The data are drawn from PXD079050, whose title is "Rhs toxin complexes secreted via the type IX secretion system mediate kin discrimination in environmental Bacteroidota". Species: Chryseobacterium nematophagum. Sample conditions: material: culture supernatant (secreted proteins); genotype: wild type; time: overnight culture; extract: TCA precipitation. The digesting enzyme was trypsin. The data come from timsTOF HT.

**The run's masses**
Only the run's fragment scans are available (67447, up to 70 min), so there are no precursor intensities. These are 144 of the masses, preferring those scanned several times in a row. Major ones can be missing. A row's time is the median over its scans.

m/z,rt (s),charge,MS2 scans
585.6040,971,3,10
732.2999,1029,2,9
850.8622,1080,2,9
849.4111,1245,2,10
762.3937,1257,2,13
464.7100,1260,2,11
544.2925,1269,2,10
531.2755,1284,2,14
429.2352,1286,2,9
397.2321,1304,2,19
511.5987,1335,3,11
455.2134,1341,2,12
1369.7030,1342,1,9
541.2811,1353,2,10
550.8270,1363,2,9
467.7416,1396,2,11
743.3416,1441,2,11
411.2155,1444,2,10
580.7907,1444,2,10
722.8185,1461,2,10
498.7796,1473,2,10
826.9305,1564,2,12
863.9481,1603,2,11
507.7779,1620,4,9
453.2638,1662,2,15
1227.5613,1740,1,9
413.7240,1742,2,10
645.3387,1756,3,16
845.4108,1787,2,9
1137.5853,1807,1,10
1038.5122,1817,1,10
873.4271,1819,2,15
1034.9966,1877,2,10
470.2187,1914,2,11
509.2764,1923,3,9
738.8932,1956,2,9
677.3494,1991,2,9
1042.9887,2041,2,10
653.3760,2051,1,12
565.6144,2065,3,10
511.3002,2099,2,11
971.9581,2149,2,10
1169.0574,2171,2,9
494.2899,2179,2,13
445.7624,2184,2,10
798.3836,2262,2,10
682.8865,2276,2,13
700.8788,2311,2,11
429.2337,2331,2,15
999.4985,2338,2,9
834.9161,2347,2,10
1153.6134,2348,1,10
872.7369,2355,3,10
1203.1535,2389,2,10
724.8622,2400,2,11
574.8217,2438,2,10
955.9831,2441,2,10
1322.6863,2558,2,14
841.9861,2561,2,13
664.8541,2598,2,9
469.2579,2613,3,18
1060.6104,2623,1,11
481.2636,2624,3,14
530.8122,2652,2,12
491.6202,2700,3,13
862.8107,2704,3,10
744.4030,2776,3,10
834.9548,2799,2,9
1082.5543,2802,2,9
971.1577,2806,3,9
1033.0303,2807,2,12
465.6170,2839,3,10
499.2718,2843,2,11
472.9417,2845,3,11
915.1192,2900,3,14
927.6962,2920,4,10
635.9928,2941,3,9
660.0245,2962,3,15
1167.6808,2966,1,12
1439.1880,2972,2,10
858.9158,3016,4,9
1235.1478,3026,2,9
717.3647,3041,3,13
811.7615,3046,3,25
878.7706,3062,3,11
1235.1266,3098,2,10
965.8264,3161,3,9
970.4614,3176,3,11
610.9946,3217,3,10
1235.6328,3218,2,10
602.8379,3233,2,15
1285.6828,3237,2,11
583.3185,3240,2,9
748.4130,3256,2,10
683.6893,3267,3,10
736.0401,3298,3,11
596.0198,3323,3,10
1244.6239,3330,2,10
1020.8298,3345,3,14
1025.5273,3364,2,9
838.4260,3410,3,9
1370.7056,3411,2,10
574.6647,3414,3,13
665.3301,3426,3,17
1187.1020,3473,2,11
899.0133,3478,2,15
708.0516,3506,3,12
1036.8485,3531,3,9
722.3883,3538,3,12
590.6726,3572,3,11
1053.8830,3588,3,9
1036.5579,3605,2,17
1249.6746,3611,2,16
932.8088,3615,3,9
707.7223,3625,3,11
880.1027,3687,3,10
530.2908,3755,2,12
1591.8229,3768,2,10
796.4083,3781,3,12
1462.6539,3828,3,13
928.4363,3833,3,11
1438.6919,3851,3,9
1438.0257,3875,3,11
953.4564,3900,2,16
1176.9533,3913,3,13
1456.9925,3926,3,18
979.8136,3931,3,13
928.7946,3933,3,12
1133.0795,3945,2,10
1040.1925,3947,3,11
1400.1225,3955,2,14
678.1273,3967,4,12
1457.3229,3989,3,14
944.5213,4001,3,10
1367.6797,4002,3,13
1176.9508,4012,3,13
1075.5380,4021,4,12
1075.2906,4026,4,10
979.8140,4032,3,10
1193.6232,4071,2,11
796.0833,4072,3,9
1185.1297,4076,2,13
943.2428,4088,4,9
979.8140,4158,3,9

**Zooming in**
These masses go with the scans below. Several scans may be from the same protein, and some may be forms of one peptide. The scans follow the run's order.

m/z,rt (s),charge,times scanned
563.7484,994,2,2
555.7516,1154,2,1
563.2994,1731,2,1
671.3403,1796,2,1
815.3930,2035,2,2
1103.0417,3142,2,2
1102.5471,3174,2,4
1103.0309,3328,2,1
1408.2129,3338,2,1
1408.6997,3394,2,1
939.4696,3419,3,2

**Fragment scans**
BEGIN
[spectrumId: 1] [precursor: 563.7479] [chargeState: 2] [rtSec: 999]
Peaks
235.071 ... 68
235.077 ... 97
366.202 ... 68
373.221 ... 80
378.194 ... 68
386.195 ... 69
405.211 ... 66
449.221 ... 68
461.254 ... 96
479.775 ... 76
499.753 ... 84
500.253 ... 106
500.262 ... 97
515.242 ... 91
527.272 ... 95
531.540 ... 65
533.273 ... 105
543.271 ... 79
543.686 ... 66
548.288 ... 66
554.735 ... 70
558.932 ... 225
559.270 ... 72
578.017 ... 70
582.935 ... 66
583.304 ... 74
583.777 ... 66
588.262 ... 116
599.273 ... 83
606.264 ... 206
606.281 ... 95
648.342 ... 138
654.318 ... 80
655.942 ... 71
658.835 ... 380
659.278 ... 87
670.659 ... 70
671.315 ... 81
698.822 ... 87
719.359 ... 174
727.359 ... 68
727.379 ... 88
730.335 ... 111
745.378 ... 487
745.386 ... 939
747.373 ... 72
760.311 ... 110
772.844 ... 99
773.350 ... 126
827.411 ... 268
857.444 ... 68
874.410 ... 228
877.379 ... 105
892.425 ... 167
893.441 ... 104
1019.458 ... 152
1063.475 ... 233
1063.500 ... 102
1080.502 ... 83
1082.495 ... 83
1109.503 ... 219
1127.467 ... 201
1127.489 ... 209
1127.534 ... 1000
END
Identified fragments: y3 +PTR = 373.221 | y6 +TSS = 648.342 | y7 +P = 745.386 | y8 +M[Oxidation] = 892.425 | b2 +SM[Oxidation] = 235.077 | y7-H2O = 727.379 | y8-H2O = 874.410 | prec-H2O++ = 554.735
Interpretation: SM[Oxidation]M[Oxidation]PTSSPTR
Reliability: strong
Protein: T9SS C-terminal target domain-containing protein (D1632_17445, A0A3M7L9E5)

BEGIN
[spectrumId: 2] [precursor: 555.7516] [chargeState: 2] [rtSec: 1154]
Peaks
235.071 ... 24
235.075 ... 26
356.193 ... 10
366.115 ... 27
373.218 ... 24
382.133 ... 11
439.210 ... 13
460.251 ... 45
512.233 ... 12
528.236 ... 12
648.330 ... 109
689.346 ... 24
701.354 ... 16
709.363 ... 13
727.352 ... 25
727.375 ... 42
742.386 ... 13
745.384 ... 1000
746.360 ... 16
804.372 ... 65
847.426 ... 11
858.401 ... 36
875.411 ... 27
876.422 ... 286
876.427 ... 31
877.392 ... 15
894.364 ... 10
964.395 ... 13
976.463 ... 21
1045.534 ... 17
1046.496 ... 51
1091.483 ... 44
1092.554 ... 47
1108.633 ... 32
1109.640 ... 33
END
Compared with scan 1, this peptide measures about 15.99 Da lighter. The peaks in common include that scan's b2, y3, y6 and y7. Moved by the same mass: that scan's y8 to 876.422.
Identified fragments: y3 +PTR = 373.218 | y4 +S = 460.251 | y6 +TS = 648.330 | y7 +P = 745.384 | y8 +M = 876.422 | y9++ +M[Oxidation] = 512.233 | b2 +SM[Oxidation] = 235.075 | b3 +M = 366.115 | y3-NH3 = 356.193 | y7-H2O = 727.375
Interpretation: SM[Oxidation]MPTSSPTR
Reliability: very strong
Protein: T9SS C-terminal target domain-containing protein (D1632_17445, A0A3M7L9E5)

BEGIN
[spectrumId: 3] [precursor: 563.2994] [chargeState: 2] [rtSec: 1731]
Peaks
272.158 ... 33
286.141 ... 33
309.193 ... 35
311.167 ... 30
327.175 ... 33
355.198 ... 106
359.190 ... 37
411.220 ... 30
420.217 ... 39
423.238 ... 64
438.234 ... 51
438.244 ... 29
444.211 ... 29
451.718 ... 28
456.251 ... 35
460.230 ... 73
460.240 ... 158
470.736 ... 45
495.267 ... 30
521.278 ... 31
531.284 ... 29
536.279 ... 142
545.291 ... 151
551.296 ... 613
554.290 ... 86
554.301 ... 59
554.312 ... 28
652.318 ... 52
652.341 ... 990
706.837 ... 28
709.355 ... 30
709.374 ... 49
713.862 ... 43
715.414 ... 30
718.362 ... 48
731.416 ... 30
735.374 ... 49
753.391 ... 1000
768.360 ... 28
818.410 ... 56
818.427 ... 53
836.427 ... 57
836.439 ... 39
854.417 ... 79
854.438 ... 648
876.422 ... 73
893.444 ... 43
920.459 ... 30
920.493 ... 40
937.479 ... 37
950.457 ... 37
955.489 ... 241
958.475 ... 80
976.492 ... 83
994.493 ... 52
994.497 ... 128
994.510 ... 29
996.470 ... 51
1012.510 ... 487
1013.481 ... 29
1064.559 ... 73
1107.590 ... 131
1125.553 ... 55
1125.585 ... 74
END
Identified fragments: y3 +TFR = 423.238 | y5 +GA = 551.296 | y6 +T = 652.341 | y7 +T = 753.391 | y8 +T = 854.438 | y9 +T = 955.489 | y10 +G = 1012.510 | b3 +LGT = 272.158 | y7-H2O = 735.374 | y8-H2O = 836.427 | y9-H2O = 937.479 | y10-H2O = 994.497 | b4-H2O = 355.198 | b5-H2O = 456.251 | prec-H2O++ = 554.290
Interpretation: LGTTTTGATFR
Reliability: very strong
Protein: T9SS C-terminal target domain-containing protein (D1632_17445, A0A3M7L9E5)

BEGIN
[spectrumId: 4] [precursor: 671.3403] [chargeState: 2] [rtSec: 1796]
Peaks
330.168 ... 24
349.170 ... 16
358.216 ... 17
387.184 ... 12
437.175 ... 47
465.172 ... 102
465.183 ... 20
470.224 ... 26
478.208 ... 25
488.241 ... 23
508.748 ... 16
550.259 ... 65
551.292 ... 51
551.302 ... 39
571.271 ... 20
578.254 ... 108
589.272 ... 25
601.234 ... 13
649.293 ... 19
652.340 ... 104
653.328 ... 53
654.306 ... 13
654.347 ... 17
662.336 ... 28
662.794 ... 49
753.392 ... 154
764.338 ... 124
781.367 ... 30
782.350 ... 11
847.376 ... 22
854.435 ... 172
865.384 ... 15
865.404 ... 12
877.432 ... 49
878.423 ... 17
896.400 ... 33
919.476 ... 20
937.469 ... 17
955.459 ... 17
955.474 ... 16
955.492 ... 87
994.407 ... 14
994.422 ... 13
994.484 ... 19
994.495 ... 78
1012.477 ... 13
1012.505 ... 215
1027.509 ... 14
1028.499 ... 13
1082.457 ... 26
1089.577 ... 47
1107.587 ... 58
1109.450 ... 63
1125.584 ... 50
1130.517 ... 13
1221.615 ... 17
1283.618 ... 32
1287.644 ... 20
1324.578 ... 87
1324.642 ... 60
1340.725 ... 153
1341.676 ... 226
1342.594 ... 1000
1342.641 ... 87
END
Against scan 3, the neutral mass is about 216.08 Da heavier. Shared peaks include scan 3's y5, y6, y7, y8, y9 and y10. Shifted by that mass: scan 3's b3 to 488.241 (b5 here).
Identified fragments: y5 = 551.292 | y6 +T = 652.340 | y7 +T = 753.392 | y8 +T = 854.435 | y9 +T = 955.492 | y10 +G = 1012.505 | y11 +L = 1125.584 | b3 +TN[Deamidated]L = 330.168 | b4 +G = 387.184 | b5 +T = 488.241 | b6 +T = 589.272 | y9-H2O = 937.469 | y10-H2O = 994.495 | y11-H2O = 1107.587 | b5-H2O = 470.224 | b6-H2O = 571.271 | prec-H2O++ = 662.336
Interpretation: TN[Deamidated]LGTTTTGATFR
Reliability: strong
Protein: T9SS C-terminal target domain-containing protein (D1632_17445, A0A3M7L9E5)

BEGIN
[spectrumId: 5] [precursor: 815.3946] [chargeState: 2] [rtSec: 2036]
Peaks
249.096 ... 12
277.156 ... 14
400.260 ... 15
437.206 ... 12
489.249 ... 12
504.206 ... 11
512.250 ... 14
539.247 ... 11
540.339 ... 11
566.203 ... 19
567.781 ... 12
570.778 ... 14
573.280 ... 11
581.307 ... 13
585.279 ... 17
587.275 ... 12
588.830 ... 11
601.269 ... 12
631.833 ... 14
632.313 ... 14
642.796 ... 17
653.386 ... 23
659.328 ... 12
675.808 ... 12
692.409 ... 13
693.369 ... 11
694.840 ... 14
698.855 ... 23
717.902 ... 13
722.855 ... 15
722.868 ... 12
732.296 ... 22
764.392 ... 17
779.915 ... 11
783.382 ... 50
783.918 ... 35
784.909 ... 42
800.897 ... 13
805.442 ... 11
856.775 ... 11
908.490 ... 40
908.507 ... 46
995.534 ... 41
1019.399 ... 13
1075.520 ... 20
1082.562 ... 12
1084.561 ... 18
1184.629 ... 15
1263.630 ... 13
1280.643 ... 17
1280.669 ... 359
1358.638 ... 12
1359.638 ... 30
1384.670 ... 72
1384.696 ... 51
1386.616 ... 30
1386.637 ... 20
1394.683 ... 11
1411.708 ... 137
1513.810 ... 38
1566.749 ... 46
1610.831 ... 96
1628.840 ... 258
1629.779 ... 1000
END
Identified fragments: y7 = 908.507 | y8 +S = 995.534 | y9 +S = 1082.562 | y11 +PT = 1280.669 | y12 +M = 1411.708 | b12 = 1386.616 | y5-NH3 = 693.369 | y11-NH3 = 1263.630 | y11-H2O++ = 631.833 | y12-NH3 = 1394.683 | prec = 1629.779
Interpretation: SMMPTSSPTRYFPK
Reliability: strong
Protein: T9SS C-terminal target domain-containing protein (D1632_17445, A0A3M7L9E5)

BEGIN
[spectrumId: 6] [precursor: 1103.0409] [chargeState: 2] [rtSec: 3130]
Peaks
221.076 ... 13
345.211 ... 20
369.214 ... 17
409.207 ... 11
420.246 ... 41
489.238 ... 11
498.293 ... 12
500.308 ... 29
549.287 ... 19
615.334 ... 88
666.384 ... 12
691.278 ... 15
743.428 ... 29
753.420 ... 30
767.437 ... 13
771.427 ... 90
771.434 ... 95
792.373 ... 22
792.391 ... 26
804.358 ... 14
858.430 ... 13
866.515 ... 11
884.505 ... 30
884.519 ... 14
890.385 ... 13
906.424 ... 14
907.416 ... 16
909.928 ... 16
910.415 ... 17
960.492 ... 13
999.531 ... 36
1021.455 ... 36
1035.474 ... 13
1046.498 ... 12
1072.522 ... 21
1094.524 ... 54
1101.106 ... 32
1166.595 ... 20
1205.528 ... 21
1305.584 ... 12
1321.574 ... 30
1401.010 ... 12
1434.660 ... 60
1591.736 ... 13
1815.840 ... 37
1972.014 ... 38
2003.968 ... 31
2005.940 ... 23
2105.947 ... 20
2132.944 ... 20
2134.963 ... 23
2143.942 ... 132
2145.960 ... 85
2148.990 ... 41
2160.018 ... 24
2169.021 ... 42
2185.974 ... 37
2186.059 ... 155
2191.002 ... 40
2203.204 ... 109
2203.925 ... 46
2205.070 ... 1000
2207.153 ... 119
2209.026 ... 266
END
Identified fragments: y4 = 420.246 | y5 +E = 549.287 | y7 +GW = 792.391 | y8 +N[Deamidated] = 907.416 | y9 +N = 1021.455 | y12 +DNA = 1321.574 | y13 +L = 1434.660 | y17++ = 909.928 | y20++ +SSV = 1046.498 | b5 = 500.308 | b6 +D = 615.334 | b8 +GV = 771.427 | b9 +L = 884.505 | b10 +D = 999.531 | y8-NH3 = 890.385 | b4-H2O = 369.214 | b8-H2O = 753.420 | b9-H2O = 866.515 | b12-H2O = 1166.595 | a8 = 743.428 | prec-NH3++ = 1094.524 | prec = 2205.070
Interpretation: LSSVLDGVLDNANN[Deamidated]GWESVSK
Reliability: strong
Protein: T9SS C-terminal target domain-containing protein (D1632_17445, A0A3M7L9E5)

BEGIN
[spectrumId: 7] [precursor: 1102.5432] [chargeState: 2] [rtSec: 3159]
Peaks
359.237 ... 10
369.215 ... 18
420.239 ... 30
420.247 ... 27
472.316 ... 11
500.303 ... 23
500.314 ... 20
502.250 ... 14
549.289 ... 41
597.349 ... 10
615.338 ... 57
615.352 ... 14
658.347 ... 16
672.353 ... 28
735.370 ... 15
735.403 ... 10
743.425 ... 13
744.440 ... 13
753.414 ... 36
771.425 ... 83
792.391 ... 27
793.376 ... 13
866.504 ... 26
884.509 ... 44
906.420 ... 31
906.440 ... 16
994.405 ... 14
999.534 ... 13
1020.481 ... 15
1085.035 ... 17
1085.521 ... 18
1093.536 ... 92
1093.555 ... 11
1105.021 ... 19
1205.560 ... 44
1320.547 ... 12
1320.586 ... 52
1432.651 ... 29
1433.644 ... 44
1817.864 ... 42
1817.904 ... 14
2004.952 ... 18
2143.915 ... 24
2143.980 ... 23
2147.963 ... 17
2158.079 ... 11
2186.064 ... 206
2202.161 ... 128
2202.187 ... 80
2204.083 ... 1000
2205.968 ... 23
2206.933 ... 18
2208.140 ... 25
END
Against scan 6, the neutral mass is about 1.00 Da lighter. The peaks in common include that scan's b5, b6, b8, b9, b10, y4, y5 and y7. Moved by the same mass: that scan's y8 to 906.440, y9 to 1020.481, y12 to 1320.586, y13 to 1433.644.
Identified fragments: y4 = 420.247 | y5 +E = 549.289 | y6 +W = 735.370 | y7 +G = 792.391 | y8 +N = 906.440 | y9 +N = 1020.481 | y11 +NA = 1205.560 | y12 +D = 1320.586 | y13 +L = 1433.644 | y17 = 1817.864 | b5 = 500.303 | b6 +D = 615.338 | b7 +G = 672.353 | b8 +V = 771.425 | b9 +L = 884.509 | b10 +D = 999.534 | b4-H2O = 369.215 | b8-H2O = 753.414 | b9-H2O = 866.504 | a5 = 472.316 | prec-H2O++ = 1093.536 | prec = 2204.083
Interpretation: LSSVLDGVLDNANNGWESVSK
Reliability: very strong
Protein: T9SS C-terminal target domain-containing protein (D1632_17445, A0A3M7L9E5)

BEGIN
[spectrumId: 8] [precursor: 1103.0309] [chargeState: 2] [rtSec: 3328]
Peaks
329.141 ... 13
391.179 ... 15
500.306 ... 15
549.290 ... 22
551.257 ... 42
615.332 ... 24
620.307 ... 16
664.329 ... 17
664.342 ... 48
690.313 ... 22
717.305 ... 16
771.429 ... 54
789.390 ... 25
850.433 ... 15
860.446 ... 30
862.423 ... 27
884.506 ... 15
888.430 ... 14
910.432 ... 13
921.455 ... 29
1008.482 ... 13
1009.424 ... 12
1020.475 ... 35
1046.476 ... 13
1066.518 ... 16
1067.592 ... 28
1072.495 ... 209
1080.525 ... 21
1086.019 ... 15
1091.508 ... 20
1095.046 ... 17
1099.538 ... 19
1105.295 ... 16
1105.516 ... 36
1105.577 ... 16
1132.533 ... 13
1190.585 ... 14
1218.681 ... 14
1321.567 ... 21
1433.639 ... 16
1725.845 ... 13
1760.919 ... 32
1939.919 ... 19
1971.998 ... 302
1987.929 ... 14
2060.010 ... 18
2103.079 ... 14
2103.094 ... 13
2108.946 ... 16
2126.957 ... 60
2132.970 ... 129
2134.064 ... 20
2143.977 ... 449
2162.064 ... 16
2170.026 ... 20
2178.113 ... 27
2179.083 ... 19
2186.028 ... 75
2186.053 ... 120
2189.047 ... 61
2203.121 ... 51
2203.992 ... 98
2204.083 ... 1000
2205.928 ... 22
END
Same precursor as scan 6, but 3 min later. A modification may sit on another residue here, which would move the fragments between the two sites. Recurring here: scan 6's b5, b6, b8, b9, y5, y12 and y20++.
Identified fragments: y5 = 549.290 | y9 = 1020.475 | y10 +A = 1091.508 | y12 +DN[Deamidated] = 1321.567 | y20++ = 1046.476 | b5 = 500.306 | b6 +D = 615.332 | b8 +GV = 771.429 | b9 +L = 884.506 | y8-H2O = 888.430 | y19-NH3 = 1987.929
Interpretation: LSSVLDGVLDN[Deamidated]ANNGWESVSK
Reliability: weak
Protein: T9SS C-terminal target domain-containing protein (D1632_17445, A0A3M7L9E5), if the peptide is right

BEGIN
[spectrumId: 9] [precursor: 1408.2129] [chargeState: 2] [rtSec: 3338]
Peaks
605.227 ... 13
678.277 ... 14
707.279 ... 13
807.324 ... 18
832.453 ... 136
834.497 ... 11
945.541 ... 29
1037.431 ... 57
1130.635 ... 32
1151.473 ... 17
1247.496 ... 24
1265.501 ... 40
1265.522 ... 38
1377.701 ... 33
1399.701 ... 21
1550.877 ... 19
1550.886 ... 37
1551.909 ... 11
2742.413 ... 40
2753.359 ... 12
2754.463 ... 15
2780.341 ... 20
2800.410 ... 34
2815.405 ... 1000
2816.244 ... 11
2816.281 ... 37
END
Identified fragments: y7 = 832.453 | y8 +L = 945.541 | y10 +NA = 1130.635 | y14 = 1550.886 | b5 = 605.227 | b7 +TT = 807.324 | b9 +MV = 1037.431 | b10 +N = 1151.473 | b11 +N = 1265.522 | b11-H2O = 1247.496 | prec-NH3++ = 1399.701 | prec = 2815.405
Interpretation: TC[Carbamidomethyl]DVETTMVNNPPLINALPTYNIPK
Reliability: strong
Protein: T9SS C-terminal target domain-containing protein (D1632_17445, A0A3M7L9E5)

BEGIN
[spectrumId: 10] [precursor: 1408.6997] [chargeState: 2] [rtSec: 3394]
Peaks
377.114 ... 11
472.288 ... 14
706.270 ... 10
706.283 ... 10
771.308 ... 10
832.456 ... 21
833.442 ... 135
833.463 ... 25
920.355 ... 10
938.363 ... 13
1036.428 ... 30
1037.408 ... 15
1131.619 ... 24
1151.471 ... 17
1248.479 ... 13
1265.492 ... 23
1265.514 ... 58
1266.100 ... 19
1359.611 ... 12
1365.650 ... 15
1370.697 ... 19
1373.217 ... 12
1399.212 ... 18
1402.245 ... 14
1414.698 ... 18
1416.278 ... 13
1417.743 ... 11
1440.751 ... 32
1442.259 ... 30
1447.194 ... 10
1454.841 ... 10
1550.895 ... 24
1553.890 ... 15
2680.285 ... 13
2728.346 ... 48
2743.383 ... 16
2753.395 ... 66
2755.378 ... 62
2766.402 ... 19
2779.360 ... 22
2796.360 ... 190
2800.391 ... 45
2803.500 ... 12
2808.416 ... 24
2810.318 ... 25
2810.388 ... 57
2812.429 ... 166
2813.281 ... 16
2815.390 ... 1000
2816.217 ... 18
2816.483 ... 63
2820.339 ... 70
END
Compared with scan 9, the neutral mass is about 0.97 Da heavier. The peaks in common include that scan's b10 and b11. Shifted by that mass: scan 9's y7 to 833.442, y10 to 1131.619.
Identified fragments: y7 = 833.442 | y10 +NAL = 1131.619 | y13 +PLI = 1454.841 | y15++ +NP = 833.463 | b3 +TC[Carbamidomethyl]D = 377.114 | b6 +VET = 706.270 | b8 +TM = 938.363 | b10 +VN = 1151.471 | b11 +N = 1265.514 | b8-H2O = 920.355 | b11-NH3 = 1248.479
Interpretation: TC[Carbamidomethyl]DVETTMVNNPPLINALPTYN[Deamidated]IPK
Reliability: weak
Not ruled out: TC[Carbamidomethyl]DVETTMVNNPPLIN[Deamidated]ALPTYNIPK, very weak
Protein: T9SS C-terminal target domain-containing protein (D1632_17445, A0A3M7L9E5), if the peptide is right

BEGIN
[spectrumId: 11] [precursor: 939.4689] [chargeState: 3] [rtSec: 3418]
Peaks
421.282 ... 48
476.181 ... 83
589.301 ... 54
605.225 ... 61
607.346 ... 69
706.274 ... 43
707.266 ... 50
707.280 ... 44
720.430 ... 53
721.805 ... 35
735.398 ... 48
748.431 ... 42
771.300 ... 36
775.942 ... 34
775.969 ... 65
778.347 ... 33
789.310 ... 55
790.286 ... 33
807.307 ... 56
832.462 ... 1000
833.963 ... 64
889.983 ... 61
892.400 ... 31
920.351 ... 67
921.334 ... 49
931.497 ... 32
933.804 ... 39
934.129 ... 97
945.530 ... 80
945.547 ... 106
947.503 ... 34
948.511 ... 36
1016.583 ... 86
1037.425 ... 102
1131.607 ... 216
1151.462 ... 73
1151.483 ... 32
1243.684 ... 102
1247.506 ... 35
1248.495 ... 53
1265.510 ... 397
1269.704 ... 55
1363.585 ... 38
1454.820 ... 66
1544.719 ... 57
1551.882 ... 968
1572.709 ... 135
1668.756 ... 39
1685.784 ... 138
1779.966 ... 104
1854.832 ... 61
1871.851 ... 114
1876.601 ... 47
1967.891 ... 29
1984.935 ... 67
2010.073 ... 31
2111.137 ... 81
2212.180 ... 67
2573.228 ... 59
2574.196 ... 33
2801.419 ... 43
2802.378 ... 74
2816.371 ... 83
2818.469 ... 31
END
Relative to scan 9, the neutral mass is about 0.97 Da heavier. Shared peaks include scan 9's b5, b7, b9, b10, b11, y7 and y8. Moved by the same mass: scan 9's y10 to 1131.607, y14 to 1551.882.
Identified fragments: y6 = 735.398 | y7 +P = 832.462 | y8 +L = 945.547 | y9 +A = 1016.583 | y10 +N[Deamidated] = 1131.607 | y13 +PLI = 1454.820 | y14 +P = 1551.882 | y16 +NN = 1779.966 | y18 +MV = 2010.073 | y19 +T = 2111.137 | y20 +T = 2212.180 | b4 = 476.181 | b5 +E = 605.225 | b6 +T = 706.274 | b7 +T = 807.307 | b9 +MV = 1037.425 | b10 +N = 1151.462 | b11 +N = 1265.510 | b14 +PPL = 1572.709 | b15 +I = 1685.784 | b17 +N[Deamidated]A = 1871.851 | b18 +L = 1984.935 | b23 = 2573.228 | y17-NH3++ = 931.497 | b7-H2O = 789.310 | b8-H2O = 920.351 | b11-H2O = 1247.506 | b11-NH3 = 1248.495 | b15-NH3 = 1668.756 | b17-NH3 = 1854.832 | b18-NH3 = 1967.891 | a14 = 1544.719 | prec-NH3+++ = 933.804 | prec = 2816.371 | int PPLI = 421.282 | int PTYNI = 589.301 | int PPLIN[Deamidated]A = 607.346
Interpretation: TC[Carbamidomethyl]DVETTMVNNPPLIN[Deamidated]ALPTYNIPK
Reliability: very strong
Protein: T9SS C-terminal target domain-containing protein (D1632_17445, A0A3M7L9E5)

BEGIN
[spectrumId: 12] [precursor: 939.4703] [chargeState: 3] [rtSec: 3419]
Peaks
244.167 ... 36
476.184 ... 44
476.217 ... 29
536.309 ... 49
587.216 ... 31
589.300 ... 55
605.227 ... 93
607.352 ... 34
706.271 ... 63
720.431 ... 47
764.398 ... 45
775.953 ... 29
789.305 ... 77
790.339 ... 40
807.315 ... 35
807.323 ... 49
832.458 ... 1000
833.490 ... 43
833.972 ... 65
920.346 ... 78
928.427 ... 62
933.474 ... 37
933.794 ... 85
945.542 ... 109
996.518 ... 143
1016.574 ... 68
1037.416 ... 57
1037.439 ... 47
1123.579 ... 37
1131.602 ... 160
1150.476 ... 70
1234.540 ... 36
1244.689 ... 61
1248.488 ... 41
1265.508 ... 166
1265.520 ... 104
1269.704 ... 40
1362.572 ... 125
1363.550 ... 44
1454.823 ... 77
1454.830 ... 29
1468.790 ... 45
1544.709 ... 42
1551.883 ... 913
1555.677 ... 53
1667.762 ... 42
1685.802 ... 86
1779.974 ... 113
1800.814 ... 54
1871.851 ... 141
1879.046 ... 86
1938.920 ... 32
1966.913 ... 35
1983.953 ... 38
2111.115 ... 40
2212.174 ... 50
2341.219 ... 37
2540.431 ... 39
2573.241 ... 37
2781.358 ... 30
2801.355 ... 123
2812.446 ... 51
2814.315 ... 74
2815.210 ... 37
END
The same precursor as scan 11 and at about the same time. Shared peaks include scan 11's y8, y9, y10, y13, y14, y16, y19 and y20.
Identified fragments: y2 +PK = 244.167 | y7 = 832.458 | y8 +L = 945.542 | y9 +A = 1016.574 | y10 +N[Deamidated] = 1131.602 | y11 +I = 1244.689 | y13 +PL = 1454.823 | y14 +P = 1551.883 | y16 +NN = 1779.974 | y17 +V = 1879.046 | y19 +TM = 2111.115 | y20 +T = 2212.174 | y21 +E = 2341.219 | b4 = 476.184 | b5 +E = 605.227 | b6 +T = 706.271 | b7 +T = 807.315 | b9 +MV = 1037.439 | b11 +NN = 1265.508 | b12 +P = 1362.572 | b15 +PLI = 1685.802 | b16 +N[Deamidated] = 1800.814 | b17 +A = 1871.851 | b23 = 2573.241 | y18-H2O++ = 996.518 | b5-H2O = 587.216 | b7-H2O = 789.305 | b8-H2O = 920.346 | b11-NH3 = 1248.488 | b14-NH3 = 1555.677 | b15-H2O = 1667.762 | b18-H2O = 1966.913 | prec-H2O+++ = 933.474 | prec-NH3+++ = 933.794 | int PTYN = 476.217 | int PPLIN[Deamidated] = 536.309 | int PTYNI = 589.300
Interpretation: TC[Carbamidomethyl]DVETTMVNNPPLIN[Deamidated]ALPTYNIPK
Reliability: very strong
Protein: T9SS C-terminal target domain-containing protein (D1632_17445, A0A3M7L9E5)

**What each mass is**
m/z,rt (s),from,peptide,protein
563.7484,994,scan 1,SM[Oxidation]M[Oxidation]PTSSPTR,T9SS C-terminal target domain-containing protein (A0A3M7L9E5)
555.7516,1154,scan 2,SM[Oxidation]MPTSSPTR,T9SS C-terminal target domain-containing protein (A0A3M7L9E5)
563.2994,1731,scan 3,LGTTTTGATFR,T9SS C-terminal target domain-containing protein (A0A3M7L9E5)
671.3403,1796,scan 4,TN[Deamidated]LGTTTTGATFR,T9SS C-terminal target domain-containing protein (A0A3M7L9E5)
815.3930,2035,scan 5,SMMPTSSPTRYFPK,T9SS C-terminal target domain-containing protein (A0A3M7L9E5)
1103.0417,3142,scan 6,LSSVLDGVLDNANN[Deamidated]GWESVSK,T9SS C-terminal target domain-containing protein (A0A3M7L9E5)
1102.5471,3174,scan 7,LSSVLDGVLDNANNGWESVSK,T9SS C-terminal target domain-containing protein (A0A3M7L9E5)
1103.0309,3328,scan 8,LSSVLDGVLDN[Deamidated]ANNGWESVSK (uncertain),"T9SS C-terminal target domain-containing protein (A0A3M7L9E5), if the peptide is right"
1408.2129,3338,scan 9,TC[Carbamidomethyl]DVETTMVNNPPLINALPTYNIPK,T9SS C-terminal target domain-containing protein (A0A3M7L9E5)
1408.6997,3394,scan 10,TC[Carbamidomethyl]DVETTMVNNPPLINALPTYN[Deamidated]IPK (uncertain),"T9SS C-terminal target domain-containing protein (A0A3M7L9E5), if the peptide is right"
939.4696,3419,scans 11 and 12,TC[Carbamidomethyl]DVETTMVNNPPLIN[Deamidated]ALPTYNIPK,T9SS C-terminal target domain-containing protein (A0A3M7L9E5)

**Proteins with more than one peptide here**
- Scans 1, 2, 3, 4, 5, 6, 7, 9, 11 and 12: 6 peptides of T9SS C-terminal target domain-containing protein (D1632_17445, A0A3M7L9E5). These scans cover residues 421-445 and 480-527 of its 990 residues. Scans 8 and 10 may belong here too.